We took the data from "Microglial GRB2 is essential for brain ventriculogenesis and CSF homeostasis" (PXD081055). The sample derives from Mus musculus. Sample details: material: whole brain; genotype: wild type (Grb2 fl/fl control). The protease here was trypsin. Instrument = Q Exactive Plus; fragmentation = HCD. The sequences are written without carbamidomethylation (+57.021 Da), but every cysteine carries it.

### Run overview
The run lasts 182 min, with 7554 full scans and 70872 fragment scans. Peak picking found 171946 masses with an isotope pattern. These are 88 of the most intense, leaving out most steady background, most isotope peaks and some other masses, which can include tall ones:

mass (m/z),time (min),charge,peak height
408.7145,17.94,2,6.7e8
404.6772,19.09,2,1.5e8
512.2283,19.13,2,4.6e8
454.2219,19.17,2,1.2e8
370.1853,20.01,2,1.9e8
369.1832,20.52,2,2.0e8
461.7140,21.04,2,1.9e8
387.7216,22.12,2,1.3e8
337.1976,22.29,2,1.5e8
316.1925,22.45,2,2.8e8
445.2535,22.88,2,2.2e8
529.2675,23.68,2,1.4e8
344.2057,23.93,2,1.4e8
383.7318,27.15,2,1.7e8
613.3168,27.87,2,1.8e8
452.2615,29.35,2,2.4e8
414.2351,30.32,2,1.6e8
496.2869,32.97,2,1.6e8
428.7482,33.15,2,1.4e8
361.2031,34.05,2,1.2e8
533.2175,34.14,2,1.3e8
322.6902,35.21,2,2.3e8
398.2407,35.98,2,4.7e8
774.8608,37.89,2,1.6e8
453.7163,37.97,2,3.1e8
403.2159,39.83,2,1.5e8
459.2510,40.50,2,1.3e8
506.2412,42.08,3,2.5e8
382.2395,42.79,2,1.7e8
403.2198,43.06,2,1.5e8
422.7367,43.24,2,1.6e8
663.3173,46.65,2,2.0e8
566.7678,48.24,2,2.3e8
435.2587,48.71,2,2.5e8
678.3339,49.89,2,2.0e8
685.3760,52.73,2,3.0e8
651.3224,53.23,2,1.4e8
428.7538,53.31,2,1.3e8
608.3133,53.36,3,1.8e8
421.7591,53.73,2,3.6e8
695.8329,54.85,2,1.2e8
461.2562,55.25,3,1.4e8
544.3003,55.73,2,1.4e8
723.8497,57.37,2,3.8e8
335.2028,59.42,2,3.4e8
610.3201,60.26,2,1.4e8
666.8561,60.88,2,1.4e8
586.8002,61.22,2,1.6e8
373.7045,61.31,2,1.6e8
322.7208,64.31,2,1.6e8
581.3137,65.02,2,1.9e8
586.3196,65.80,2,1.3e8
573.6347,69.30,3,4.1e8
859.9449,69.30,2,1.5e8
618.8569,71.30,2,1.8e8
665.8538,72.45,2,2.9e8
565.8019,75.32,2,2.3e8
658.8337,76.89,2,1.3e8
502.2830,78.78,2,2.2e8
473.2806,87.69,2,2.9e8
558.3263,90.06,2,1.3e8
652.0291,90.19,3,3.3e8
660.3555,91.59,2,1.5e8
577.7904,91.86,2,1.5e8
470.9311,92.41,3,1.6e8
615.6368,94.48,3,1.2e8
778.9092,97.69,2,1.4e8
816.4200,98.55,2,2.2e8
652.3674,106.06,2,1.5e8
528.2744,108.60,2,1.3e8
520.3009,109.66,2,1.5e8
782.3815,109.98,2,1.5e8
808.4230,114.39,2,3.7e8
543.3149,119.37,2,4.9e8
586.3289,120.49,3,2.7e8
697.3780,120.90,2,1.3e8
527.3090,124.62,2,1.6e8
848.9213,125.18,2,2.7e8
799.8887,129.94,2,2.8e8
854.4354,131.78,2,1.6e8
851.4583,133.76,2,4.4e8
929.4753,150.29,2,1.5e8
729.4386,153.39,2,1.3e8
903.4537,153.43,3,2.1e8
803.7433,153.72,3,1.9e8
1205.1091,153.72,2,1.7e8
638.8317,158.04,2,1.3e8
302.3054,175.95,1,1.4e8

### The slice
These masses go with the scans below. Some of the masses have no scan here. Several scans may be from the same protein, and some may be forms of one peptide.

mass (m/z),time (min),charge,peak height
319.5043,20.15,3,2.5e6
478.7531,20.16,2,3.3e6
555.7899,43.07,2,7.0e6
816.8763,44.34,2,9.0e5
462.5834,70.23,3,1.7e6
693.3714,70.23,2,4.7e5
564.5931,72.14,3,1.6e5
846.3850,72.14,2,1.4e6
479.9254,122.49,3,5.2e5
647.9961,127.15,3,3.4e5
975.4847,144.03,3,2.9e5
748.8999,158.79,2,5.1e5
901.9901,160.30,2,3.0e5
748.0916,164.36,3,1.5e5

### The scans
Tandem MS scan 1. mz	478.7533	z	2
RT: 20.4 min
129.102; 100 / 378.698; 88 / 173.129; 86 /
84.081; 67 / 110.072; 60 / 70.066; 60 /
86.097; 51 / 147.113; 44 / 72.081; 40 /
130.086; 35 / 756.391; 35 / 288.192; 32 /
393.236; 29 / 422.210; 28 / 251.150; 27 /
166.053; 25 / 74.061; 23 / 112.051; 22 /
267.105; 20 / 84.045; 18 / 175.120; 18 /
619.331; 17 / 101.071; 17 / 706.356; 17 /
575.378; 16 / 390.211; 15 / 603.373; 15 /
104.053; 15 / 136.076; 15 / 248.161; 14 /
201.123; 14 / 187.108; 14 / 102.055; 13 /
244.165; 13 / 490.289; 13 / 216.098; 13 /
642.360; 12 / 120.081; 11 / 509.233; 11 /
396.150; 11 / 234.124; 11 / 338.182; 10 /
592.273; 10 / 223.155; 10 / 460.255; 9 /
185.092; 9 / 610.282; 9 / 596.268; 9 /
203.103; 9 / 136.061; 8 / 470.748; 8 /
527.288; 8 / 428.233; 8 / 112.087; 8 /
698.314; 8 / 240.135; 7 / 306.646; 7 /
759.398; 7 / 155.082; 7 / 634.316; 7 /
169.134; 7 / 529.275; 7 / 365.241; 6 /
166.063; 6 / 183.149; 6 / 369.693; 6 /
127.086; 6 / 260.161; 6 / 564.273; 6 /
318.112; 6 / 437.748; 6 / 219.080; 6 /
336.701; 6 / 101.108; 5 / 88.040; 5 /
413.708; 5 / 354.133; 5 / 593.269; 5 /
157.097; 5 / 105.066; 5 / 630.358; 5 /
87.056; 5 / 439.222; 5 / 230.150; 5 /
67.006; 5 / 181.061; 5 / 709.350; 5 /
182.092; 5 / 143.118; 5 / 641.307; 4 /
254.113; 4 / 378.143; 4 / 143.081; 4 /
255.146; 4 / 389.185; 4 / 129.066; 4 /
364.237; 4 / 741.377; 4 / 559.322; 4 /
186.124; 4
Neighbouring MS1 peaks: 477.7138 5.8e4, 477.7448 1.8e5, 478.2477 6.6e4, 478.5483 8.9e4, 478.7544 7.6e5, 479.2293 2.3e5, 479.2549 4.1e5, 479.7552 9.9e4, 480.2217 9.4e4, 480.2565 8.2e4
Putative peptide: TVHEELTK
How sure: 0.90
Ion assignments:
* 147.113 = y1
* 248.161 = y2
* 490.289 = y4
* 619.331 = y5
* 756.391 = y6
* 378.698 = y6²⁺
* 428.233 = y7²⁺
* 201.123 = b2
* 338.182 = b3
* 596.268 = b5
* 709.350 = b6
* 129.102 = y1-H2O
* 130.086 = y1-NH3
* 230.150 = y2-H2O
* 369.693 = y6-H2O²⁺
* 74.061 = a1
* 173.129 = a2
* 378.143 = internal HEE-H2O
* 396.150 = internal HEE
* 509.233 = internal HEEL
* 72.081 = imm. V
* 84.045 = imm. E-H2O
* 84.081 = imm. K-NH3
* 86.097 = imm. L/I
* 101.108 = imm. K
* 102.055 = imm. E
* 110.072 = imm. H

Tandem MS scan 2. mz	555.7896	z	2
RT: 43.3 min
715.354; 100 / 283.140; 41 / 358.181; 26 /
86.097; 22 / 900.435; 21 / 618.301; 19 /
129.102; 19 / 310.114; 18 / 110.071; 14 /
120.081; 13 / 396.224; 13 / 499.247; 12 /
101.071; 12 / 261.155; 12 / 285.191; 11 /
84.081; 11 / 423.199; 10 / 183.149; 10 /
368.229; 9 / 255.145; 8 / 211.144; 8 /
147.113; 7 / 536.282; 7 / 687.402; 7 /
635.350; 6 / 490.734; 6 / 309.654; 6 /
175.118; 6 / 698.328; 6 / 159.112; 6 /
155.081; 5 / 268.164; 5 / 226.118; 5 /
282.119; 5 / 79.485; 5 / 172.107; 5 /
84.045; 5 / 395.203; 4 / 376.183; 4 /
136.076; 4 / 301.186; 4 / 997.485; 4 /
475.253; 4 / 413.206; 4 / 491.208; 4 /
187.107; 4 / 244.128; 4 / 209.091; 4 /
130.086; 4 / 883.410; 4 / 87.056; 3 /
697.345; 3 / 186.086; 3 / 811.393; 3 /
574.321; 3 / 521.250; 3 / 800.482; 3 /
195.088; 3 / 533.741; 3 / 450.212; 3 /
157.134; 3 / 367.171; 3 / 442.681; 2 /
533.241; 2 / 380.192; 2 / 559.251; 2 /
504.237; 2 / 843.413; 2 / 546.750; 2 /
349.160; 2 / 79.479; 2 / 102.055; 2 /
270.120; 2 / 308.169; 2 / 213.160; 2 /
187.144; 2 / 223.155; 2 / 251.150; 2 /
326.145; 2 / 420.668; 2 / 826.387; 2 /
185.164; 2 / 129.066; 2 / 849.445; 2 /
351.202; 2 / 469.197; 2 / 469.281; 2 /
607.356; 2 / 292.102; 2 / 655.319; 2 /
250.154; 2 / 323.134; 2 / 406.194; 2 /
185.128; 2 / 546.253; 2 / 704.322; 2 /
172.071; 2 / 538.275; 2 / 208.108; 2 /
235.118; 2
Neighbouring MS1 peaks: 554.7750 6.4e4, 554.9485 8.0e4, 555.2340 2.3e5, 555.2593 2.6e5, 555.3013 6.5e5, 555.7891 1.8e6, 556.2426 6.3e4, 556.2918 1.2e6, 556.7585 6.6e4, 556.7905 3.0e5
Putative peptide: LPGQPPASMGR
How sure: 0.99
Ion assignments:
* 175.118 = y1
* 450.212 = y4
* 521.250 = y5
* 618.301 = y6
* 309.654 = y6²⁺
* 715.354 = y7
* 358.181 = y7²⁺
* 843.413 = y8
* 900.435 = y9
* 997.485 = y10
* 499.247 = y10²⁺
* 211.144 = b2
* 268.164 = b3
* 396.224 = b4
* 697.345 = y7-H2O
* 698.328 = y7-NH3
* 826.387 = y8-NH3
* 413.206 = y8-H2O²⁺
* 883.410 = y9-NH3
* 490.734 = y10-NH3²⁺
* 250.154 = b3-H2O
* 183.149 = a2
* 368.229 = a4
* 155.081 = internal PG
* 186.086 = internal GQ
* 226.118 = internal QP
* 283.140 = internal PGQ
* 380.192 = internal PGQP
* 84.045 = imm. Q-NH3
* 86.097 = imm. L/I
* 101.071 = imm. Q
Further peaks fit a co-eluting peptide: SVIGHLHPHGG, charge 2, m/z 555.79; its peaks: b2 187.107, y3 270.120, y4 367.171, b6 607.356, y8 811.393

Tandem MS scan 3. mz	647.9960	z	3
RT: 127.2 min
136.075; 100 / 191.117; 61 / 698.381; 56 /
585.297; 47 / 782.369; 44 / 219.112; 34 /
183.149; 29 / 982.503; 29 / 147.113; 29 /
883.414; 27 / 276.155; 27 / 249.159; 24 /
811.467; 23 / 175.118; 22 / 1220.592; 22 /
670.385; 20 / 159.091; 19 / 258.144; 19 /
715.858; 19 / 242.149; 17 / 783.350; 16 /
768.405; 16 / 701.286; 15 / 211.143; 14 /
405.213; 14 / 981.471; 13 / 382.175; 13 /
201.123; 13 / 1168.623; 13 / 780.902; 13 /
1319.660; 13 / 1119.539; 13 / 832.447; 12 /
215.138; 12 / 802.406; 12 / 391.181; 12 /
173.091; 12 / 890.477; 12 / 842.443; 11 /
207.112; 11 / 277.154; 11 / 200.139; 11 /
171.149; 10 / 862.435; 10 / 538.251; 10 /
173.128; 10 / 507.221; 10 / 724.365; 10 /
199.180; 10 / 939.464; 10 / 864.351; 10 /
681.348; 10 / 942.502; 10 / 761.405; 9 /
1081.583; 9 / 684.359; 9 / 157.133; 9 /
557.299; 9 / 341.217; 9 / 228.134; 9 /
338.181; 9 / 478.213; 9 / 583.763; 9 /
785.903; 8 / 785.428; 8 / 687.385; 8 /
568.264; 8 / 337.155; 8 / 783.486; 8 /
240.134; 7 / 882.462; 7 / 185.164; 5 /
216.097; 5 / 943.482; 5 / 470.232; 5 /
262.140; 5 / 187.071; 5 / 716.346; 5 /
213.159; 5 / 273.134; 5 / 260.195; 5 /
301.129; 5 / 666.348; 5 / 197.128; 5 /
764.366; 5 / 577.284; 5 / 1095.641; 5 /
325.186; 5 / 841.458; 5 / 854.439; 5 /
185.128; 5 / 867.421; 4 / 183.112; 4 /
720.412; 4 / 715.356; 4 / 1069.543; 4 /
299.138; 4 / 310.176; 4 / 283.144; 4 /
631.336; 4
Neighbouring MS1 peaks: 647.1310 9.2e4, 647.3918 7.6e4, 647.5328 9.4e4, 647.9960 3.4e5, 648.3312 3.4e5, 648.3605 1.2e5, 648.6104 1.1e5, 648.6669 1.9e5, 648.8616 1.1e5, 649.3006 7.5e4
Putative peptide: FAYIQVTHVTPFFDEK
How sure: 0.99
Ion assignments:
* 147.113 = y1
* 276.155 = y2
* 391.181 = y3
* 538.251 = y4
* 782.369 = y6
* 883.414 = y7
* 1119.539 = y9
* 1220.592 = y10
* 1319.660 = y11
* 724.365 = y12²⁺
* 780.902 = y13²⁺
* 862.435 = y14²⁺
* 219.112 = b2
* 382.175 = b3
* 258.144 = y2-H2O
* 764.366 = y6-H2O
* 715.356 = y12-H2O²⁺
* 191.117 = a2
* 338.181 = internal VTH
* 341.217 = internal IQV
* 405.213 = internal YIQ
* 507.221 = internal PFFD
* 136.075 = imm. Y

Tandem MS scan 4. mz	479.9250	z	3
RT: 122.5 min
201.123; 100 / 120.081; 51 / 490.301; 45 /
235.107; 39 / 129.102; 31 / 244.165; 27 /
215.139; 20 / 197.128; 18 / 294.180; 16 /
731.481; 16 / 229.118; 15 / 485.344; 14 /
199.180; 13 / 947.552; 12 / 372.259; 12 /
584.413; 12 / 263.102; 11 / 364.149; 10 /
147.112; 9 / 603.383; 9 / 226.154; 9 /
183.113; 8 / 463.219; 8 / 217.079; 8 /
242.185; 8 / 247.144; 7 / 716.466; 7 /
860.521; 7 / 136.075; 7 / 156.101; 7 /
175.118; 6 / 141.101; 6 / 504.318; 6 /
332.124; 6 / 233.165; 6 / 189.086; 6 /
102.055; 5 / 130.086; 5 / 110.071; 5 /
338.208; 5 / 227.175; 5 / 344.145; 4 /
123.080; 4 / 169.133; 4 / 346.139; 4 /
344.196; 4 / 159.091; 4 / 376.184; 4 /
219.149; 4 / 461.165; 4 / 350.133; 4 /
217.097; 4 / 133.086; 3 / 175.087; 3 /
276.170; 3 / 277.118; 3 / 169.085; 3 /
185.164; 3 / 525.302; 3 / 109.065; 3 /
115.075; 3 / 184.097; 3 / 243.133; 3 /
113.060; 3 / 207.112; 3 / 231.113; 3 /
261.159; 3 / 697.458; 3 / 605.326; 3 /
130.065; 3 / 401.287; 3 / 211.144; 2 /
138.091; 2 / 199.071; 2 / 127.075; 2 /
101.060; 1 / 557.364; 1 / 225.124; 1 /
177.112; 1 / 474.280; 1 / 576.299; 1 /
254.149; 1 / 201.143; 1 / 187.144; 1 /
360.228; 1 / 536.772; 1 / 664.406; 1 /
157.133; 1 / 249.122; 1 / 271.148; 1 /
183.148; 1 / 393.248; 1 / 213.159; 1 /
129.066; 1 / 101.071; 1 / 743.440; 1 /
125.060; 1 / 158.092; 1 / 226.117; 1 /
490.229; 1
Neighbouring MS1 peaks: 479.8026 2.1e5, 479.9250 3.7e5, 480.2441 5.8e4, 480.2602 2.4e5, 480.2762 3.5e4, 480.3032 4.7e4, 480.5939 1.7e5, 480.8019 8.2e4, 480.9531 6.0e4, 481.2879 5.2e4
Putative peptide: DLDFSEFVIKPK
How sure: 0.99
Ion assignments:
* 147.112 = y1
* 244.165 = y2
* 372.259 = y3
* 485.344 = y4
* 584.413 = y5
* 731.481 = y6
* 860.521 = y7
* 947.552 = y8
* 474.280 = y8²⁺
* 605.326 = y10²⁺
* 229.118 = b2
* 344.145 = b3
* 129.102 = y1-H2O
* 130.086 = y1-NH3
* 226.154 = y2-H2O
* 201.123 = a2
* 332.124 = internal DFS-H2O
* 346.139 = internal FSE-H2O
* 350.133 = internal DFS
* 360.228 = internal FVI
* 364.149 = internal FSE
* 376.184 = internal LDF
* 463.219 = internal LDFS
* 102.055 = imm. E
* 120.081 = imm. F
Further peaks fit a co-eluting peptide: EILIPVFK, charge 2, m/z 479.80; its peaks: b2 243.133, y2 294.180, y3 393.248, y4 490.301, y5 603.383, y6 716.466

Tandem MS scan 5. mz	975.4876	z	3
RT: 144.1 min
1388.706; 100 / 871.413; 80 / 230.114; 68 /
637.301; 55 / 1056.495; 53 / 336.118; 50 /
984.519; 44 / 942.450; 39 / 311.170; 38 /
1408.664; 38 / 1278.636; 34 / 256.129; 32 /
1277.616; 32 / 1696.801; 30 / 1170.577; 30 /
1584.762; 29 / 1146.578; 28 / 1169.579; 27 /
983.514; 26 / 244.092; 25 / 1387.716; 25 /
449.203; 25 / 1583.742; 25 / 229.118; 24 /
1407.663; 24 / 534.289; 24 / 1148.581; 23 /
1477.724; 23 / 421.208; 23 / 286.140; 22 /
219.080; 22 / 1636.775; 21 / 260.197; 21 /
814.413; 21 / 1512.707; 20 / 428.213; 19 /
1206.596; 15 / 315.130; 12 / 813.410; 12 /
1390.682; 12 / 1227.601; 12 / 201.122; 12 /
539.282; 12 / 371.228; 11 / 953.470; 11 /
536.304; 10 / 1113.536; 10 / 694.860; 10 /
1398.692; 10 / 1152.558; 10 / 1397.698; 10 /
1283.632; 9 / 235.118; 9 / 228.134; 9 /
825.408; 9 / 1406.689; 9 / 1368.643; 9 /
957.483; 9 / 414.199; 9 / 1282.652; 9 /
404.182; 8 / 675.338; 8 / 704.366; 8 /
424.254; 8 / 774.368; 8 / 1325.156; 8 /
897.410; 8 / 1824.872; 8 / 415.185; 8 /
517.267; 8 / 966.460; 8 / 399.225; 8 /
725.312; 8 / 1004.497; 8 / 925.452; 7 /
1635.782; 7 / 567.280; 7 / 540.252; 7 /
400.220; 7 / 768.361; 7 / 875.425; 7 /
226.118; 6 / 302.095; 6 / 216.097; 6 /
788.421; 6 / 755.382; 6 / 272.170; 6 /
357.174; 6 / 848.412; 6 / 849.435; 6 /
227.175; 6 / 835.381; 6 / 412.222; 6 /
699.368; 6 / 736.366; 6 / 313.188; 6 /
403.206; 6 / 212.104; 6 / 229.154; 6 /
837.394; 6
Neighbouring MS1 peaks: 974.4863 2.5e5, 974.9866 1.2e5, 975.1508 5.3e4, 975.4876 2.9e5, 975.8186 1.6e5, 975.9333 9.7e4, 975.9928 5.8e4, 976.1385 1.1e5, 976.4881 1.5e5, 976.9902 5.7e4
Putative peptide: ATTPVNIDSQAQLADDILNAPHPDMFK isolated at M+2
How sure: 0.95
Ion assignments:
* 540.252 = y4
* 637.301 = y5
* 774.368 = y6
* 871.413 = y7
* 942.450 = y8
* 1056.495 = y9
* 1169.579 = y10
* 1282.652 = y11
* 1397.698 = y12
* 1512.707 = y13
* 1583.742 = y14
* 1824.872 = y16
* 1113.536 = y20²⁺
* 1325.156 = y24²⁺
* 1152.558 = y10-NH3
* 256.129 = b3-H2O
* 567.280 = b6-NH3
* 311.170 = internal PVN
* 313.188 = internal AQL
* 399.225 = internal TTPV
* 403.206 = internal APHP
* 412.222 = internal TPVN
* 415.185 = internal LADD
* 424.254 = internal PVNI
* 428.213 = internal QLAD
* 539.282 = internal PVNID
* 725.312 = internal PHPDMF
* 1170.577 = y10 M+1
* 1398.692 = y12 M+1

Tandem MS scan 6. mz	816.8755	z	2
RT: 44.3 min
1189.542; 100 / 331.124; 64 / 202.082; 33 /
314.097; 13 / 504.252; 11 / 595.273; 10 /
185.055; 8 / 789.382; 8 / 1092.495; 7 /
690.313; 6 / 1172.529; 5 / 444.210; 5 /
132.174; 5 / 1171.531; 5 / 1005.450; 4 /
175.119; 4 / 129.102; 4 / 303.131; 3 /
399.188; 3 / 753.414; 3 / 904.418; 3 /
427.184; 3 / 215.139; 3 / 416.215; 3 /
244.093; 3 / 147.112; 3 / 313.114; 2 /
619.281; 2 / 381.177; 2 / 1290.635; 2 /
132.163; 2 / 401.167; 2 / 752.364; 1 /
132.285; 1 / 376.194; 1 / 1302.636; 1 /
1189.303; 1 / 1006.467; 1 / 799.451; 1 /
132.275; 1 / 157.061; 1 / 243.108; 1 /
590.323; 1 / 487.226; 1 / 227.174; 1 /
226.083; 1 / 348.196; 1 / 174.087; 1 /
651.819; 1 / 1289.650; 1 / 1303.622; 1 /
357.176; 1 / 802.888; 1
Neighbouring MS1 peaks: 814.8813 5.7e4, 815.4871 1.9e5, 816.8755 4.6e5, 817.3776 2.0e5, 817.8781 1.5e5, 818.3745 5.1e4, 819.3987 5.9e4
Putative peptide: SNEIPSTDVADQSNR
How sure: 0.99
Ion assignments:
* 175.119 = y1
* 376.194 = y3
* 504.252 = y4
* 619.281 = y5
* 690.313 = y6
* 789.382 = y7
* 904.418 = y8
* 1005.450 = y9
* 1092.495 = y10
* 1189.542 = y11
* 595.273 = y11²⁺
* 1302.636 = y12
* 651.819 = y12²⁺
* 202.082 = b2
* 331.124 = b3
* 444.210 = b4
* 487.226 = y4-NH3
* 1171.531 = y11-H2O
* 1172.529 = y11-NH3
* 185.055 = b2-NH3
* 313.114 = b3-H2O
* 314.097 = b3-NH3
* 427.184 = b4-NH3
* 174.087 = a2
* 303.131 = a3
* 416.215 = a4
* 226.083 = internal NE-H2O
* 244.093 = internal NE
* 357.176 = internal NEI
* 401.167 = internal PSTD

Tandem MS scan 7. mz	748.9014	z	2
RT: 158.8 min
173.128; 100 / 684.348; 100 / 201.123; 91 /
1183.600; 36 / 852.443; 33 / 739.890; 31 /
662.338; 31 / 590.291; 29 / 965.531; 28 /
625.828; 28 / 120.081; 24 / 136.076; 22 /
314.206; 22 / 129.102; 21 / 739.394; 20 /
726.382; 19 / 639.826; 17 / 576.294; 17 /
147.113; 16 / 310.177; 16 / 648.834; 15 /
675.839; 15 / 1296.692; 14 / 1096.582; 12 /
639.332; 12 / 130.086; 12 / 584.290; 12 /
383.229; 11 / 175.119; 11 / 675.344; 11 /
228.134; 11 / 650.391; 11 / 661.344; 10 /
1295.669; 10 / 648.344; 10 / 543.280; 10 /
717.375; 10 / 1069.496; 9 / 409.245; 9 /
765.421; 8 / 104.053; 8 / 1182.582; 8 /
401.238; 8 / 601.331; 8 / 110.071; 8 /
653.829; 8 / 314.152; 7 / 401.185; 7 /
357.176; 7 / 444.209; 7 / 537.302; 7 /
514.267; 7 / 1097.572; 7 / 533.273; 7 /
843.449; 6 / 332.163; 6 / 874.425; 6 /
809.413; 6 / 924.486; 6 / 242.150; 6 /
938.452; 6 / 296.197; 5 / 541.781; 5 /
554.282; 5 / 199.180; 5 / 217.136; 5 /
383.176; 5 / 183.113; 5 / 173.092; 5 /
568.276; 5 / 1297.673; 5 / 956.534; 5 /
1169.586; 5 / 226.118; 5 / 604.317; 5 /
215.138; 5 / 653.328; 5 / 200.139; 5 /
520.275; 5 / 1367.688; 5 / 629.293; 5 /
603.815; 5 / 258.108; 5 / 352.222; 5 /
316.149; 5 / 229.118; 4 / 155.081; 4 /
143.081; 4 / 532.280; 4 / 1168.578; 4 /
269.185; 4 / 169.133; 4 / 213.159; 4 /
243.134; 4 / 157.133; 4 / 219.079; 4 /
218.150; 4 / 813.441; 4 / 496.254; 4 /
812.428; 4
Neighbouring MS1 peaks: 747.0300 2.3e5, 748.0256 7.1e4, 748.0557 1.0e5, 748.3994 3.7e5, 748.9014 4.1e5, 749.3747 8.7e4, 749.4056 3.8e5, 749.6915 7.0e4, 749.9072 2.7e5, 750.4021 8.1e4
Putative peptide: SLLSMLSDLQVYK
How sure: 0.90
Ion assignments:
* 147.113 = y1
* 310.177 = y2
* 409.245 = y3
* 537.302 = y4
* 650.391 = y5
* 765.421 = y6
* 852.443 = y7
* 965.531 = y8
* 1096.582 = y9
* 1183.600 = y10
* 1296.692 = y11
* 201.123 = b2
* 314.206 = b3
* 401.238 = b4
* 532.280 = b5
* 129.102 = y1-H2O
* 130.086 = y1-NH3
* 520.275 = y4-NH3
* 183.113 = b2-H2O
* 296.197 = b3-H2O
* 383.229 = b4-H2O
* 514.267 = b5-H2O
* 173.128 = a2
* 739.890 = p-H2O²⁺
* 200.139 = internal QV-CO
* 219.079 = internal SM
* 228.134 = internal QV
* 229.118 = internal DL
* 242.150 = internal LQ
* 314.152 = internal LSM-H2O
* 316.149 = internal LSD
* 332.163 = internal LSM
* 357.176 = internal DLQ
* 444.209 = internal SDLQ
* 104.053 = imm. M
* 136.076 = imm. Y

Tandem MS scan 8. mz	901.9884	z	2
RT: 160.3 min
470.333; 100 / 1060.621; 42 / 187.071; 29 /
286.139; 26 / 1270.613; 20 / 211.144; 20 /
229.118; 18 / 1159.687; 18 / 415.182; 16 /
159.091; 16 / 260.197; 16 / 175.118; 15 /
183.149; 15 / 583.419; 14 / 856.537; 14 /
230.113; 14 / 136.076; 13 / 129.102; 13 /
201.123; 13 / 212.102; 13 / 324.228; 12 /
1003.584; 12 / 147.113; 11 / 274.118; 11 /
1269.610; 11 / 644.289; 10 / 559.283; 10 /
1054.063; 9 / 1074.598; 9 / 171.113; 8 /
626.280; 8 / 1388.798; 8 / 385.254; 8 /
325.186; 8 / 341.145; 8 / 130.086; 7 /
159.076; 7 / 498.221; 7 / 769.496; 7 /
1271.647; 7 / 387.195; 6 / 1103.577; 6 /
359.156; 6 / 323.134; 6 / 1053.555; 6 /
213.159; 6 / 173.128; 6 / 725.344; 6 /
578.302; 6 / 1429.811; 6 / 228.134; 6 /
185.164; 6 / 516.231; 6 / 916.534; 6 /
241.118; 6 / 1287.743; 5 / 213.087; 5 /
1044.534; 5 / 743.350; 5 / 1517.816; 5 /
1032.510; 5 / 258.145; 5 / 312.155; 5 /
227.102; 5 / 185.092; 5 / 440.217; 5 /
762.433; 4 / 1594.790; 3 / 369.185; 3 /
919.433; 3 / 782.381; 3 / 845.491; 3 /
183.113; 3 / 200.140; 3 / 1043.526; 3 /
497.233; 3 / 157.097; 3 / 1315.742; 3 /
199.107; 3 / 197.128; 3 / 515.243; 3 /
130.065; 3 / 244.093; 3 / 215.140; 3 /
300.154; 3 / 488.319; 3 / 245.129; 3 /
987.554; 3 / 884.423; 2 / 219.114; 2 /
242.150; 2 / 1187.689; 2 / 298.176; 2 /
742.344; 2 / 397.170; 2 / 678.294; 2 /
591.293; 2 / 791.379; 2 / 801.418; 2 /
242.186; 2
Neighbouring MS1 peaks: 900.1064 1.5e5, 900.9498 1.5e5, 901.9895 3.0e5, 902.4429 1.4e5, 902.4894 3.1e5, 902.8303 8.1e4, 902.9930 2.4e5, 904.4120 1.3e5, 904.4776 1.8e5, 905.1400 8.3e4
Putative peptide: DAVETQVGFSWLPLLK
How sure: 0.99
Ion assignments:
* 147.113 = y1
* 260.197 = y2
* 470.333 = y4
* 583.419 = y5
* 769.496 = y6
* 856.537 = y7
* 1060.621 = y9
* 1159.687 = y10
* 1287.743 = y11
* 1388.798 = y12
* 187.071 = b2
* 286.139 = b3
* 415.182 = b4
* 516.231 = b5
* 644.289 = b6
* 743.350 = b7
* 129.102 = y1-H2O
* 130.086 = y1-NH3
* 242.186 = y2-H2O
* 397.170 = b4-H2O
* 498.221 = b5-H2O
* 626.280 = b6-H2O
* 725.344 = b7-H2O
* 159.076 = a2
* 258.145 = a3
* 157.097 = internal VG
* 171.113 = internal AV
* 183.149 = internal LP-CO
* 200.140 = internal QV-CO
* 201.123 = internal VE-CO
* 211.144 = internal LP
* 212.102 = internal TQ-H2O
* 228.134 = internal QV
* 229.118 = internal VE
* 230.113 = internal TQ
* 274.118 = internal SW
* 300.154 = internal AVE
* 324.228 = internal LPL
* 341.145 = internal ETQ-H2O
* 359.156 = internal ETQ
* 159.091 = imm. W

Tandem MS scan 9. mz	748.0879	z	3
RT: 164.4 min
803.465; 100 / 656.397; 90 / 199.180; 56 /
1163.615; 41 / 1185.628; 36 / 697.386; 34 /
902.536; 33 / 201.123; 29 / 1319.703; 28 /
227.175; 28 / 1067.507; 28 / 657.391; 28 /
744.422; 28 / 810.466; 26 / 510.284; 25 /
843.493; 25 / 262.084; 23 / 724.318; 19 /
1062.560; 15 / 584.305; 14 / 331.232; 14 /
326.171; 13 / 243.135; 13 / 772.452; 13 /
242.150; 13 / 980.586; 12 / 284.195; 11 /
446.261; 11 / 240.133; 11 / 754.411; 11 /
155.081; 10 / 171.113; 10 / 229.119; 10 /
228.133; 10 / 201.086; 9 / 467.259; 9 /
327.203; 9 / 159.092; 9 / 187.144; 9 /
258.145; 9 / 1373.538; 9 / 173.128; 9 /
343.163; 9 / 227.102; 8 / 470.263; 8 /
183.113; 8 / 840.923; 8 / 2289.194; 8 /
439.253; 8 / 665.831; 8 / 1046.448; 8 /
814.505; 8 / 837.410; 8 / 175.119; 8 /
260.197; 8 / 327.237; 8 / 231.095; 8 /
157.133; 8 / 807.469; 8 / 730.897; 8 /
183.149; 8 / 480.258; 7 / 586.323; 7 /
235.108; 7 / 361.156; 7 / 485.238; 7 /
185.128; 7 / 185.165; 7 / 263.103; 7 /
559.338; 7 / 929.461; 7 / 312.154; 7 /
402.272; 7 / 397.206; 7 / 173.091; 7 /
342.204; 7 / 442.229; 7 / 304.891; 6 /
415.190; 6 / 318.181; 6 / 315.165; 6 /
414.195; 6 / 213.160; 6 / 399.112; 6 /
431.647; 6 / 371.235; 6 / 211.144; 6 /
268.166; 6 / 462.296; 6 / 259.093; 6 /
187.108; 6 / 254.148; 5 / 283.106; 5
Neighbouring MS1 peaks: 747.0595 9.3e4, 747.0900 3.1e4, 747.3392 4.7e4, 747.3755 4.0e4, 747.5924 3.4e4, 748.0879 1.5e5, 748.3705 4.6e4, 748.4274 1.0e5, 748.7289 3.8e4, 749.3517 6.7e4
Putative peptide: unassigned

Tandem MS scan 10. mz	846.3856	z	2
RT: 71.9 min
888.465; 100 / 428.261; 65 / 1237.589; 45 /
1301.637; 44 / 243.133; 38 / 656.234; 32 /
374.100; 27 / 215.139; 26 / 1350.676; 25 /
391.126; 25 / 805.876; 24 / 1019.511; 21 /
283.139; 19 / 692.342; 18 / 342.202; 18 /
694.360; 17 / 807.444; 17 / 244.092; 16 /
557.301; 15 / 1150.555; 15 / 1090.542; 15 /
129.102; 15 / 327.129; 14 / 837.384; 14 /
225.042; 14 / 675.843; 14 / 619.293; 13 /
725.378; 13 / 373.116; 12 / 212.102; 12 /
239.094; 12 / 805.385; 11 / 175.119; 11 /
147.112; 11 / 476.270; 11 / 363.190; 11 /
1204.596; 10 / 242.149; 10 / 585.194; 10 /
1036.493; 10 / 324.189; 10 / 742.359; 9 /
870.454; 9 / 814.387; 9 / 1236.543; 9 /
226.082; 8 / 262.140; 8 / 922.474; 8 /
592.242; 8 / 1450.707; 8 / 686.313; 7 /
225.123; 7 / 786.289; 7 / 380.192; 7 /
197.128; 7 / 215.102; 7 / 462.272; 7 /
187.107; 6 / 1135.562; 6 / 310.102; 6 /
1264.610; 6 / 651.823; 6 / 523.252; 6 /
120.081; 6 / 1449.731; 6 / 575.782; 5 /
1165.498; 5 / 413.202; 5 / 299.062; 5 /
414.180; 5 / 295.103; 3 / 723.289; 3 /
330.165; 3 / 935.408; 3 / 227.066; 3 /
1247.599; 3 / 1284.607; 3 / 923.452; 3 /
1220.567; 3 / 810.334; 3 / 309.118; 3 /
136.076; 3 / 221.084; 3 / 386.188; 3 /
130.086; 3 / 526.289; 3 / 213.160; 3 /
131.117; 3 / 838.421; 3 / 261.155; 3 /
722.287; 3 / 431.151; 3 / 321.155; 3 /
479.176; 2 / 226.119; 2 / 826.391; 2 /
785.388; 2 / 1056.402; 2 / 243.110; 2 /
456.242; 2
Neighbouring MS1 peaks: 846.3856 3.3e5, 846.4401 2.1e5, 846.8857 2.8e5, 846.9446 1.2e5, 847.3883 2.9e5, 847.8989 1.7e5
Putative peptide: QDM(ox)PNAMPVSELTDK
How sure: 0.99
Ion assignments:
* 147.112 = y1
* 262.140 = y2
* 363.190 = y3
* 476.270 = y4
* 692.342 = y6
* 888.465 = y8
* 1019.511 = y9
* 1090.542 = y10
* 1204.596 = y11
* 1301.637 = y12
* 244.092 = b2
* 391.126 = b3
* 129.102 = y1-H2O
* 130.086 = y1-NH3
* 870.454 = y8-H2O
* 1284.607 = y12-NH3
* 226.082 = b2-H2O
* 227.066 = b2-NH3
* 327.129 = b3-CH4SO
* 373.116 = b3-H2O
* 374.100 = b3-NH3
* 585.194 = b5-NH3
* 656.234 = b6-NH3
* 786.289 = b7-H2O
* 814.387 = p-CH4SO²⁺
* 837.384 = p-H2O²⁺
* 283.139 = internal PNA
* 330.165 = internal SEL
* 413.202 = internal PVSE
* 414.180 = internal PNAM
* 526.289 = internal PVSEL

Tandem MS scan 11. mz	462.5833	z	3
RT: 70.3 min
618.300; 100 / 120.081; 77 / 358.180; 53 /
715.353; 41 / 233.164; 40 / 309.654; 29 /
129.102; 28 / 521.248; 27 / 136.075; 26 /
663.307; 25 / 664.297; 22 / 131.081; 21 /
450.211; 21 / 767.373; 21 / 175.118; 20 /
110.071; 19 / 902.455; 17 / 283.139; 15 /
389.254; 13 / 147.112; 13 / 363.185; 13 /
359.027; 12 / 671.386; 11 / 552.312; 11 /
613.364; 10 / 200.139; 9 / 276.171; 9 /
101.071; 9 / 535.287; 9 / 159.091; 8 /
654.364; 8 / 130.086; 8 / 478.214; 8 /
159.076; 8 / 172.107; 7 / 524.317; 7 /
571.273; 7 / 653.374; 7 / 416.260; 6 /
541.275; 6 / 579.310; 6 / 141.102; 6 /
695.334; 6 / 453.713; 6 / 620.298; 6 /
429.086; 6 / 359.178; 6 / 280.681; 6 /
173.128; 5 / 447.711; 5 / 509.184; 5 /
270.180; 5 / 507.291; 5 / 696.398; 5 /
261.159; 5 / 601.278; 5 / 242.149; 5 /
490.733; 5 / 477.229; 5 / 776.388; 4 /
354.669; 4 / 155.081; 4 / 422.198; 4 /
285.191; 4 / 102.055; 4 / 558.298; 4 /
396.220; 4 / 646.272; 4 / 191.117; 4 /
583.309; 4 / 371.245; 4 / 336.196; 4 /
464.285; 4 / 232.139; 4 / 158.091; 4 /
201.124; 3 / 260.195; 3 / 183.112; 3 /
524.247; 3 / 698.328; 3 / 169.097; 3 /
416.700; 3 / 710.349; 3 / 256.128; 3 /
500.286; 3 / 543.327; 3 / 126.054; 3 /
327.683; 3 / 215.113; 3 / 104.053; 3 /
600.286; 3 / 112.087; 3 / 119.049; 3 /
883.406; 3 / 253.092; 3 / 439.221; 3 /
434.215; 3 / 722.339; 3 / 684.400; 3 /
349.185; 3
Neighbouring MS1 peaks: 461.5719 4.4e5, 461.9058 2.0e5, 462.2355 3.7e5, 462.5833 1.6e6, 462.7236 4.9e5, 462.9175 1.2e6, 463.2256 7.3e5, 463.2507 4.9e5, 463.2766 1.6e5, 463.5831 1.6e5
Against scan 2, this peptide measures about 275.16 Da heavier. The peaks in common include scan 2's y1, y4, y5, y6, y6²⁺, y7 and y7²⁺. Moved by the same mass: that scan's b3 to 543.327 (b5 here), b4 to 671.386 (b6 here).
Putative peptide: FKLPGQPPASMGR
How sure: 0.99
Ion assignments:
* 175.118 = y1
* 232.139 = y2
* 450.211 = y4
* 521.248 = y5
* 618.300 = y6
* 309.654 = y6²⁺
* 715.353 = y7
* 358.180 = y7²⁺
* 276.171 = b2
* 389.254 = b3
* 543.327 = b5
* 671.386 = b6
* 336.196 = b6²⁺
* 158.091 = y1-NH3
* 215.113 = y2-NH3
* 600.286 = y6-H2O
* 601.278 = y6-NH3
* 698.328 = y7-NH3
* 883.406 = y9-NH3
* 490.733 = y10-NH3²⁺
* 371.245 = b3-H2O
* 653.374 = b6-H2O
* 654.364 = b6-NH3
* 327.683 = b6-NH3²⁺
* 131.081 = internal AS-CO
* 141.102 = internal PA-CO
* 155.081 = internal PG
* 159.076 = internal AS
* 169.097 = internal PA
* 256.128 = internal PAS
* 283.139 = internal PGQ
* 396.220 = internal LPGQ
* 101.071 = imm. Q
* 104.053 = imm. M
* 112.087 = imm. R-NH3
* 120.081 = imm. F

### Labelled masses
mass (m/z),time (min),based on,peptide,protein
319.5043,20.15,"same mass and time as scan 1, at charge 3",TVHEELTK,Dock9
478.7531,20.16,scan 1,TVHEELTK,Dock9
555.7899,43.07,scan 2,LPGQPPASMGR,Gdi2
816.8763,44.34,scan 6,SNEIPSTDVADQSNR,Ntrk2
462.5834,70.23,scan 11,FKLPGQPPASMGR,Gdi2
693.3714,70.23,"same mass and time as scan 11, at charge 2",FKLPGQPPASMGR,Gdi2
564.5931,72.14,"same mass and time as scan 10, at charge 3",QDM(ox)PNAMPVSELTDK,Arf5
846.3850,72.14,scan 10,QDM(ox)PNAMPVSELTDK,Arf5
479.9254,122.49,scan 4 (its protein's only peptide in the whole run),DLDFSEFVIKPK,Usp11 (rests on one peptide)
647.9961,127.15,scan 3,FAYIQVTHVTPFFDEK,Dock9
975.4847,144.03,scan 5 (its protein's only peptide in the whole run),ATTPVNIDSQAQLADDILNAPHPDMFK isolated at M+2,Rgs12 (rests on one peptide)
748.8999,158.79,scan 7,SLLSMLSDLQVYK,Cul4a
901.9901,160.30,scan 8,DAVETQVGFSWLPLLK,Dock9
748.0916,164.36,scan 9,unlabelled,-

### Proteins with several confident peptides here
- Scans 1, 3 and 8: 3 peptides of Dedicator of cytokinesis protein 9 (Dock9, Q8BIK4). These scans cover residues 758-773, 940-947 and 1849-1864 of its 2055 residues.
- Scans 2 and 11: 2 peptides of Rab GDP dissociation inhibitor beta (Gdi2, Q61598). These scans cover residues 56-68 of its 445 residues.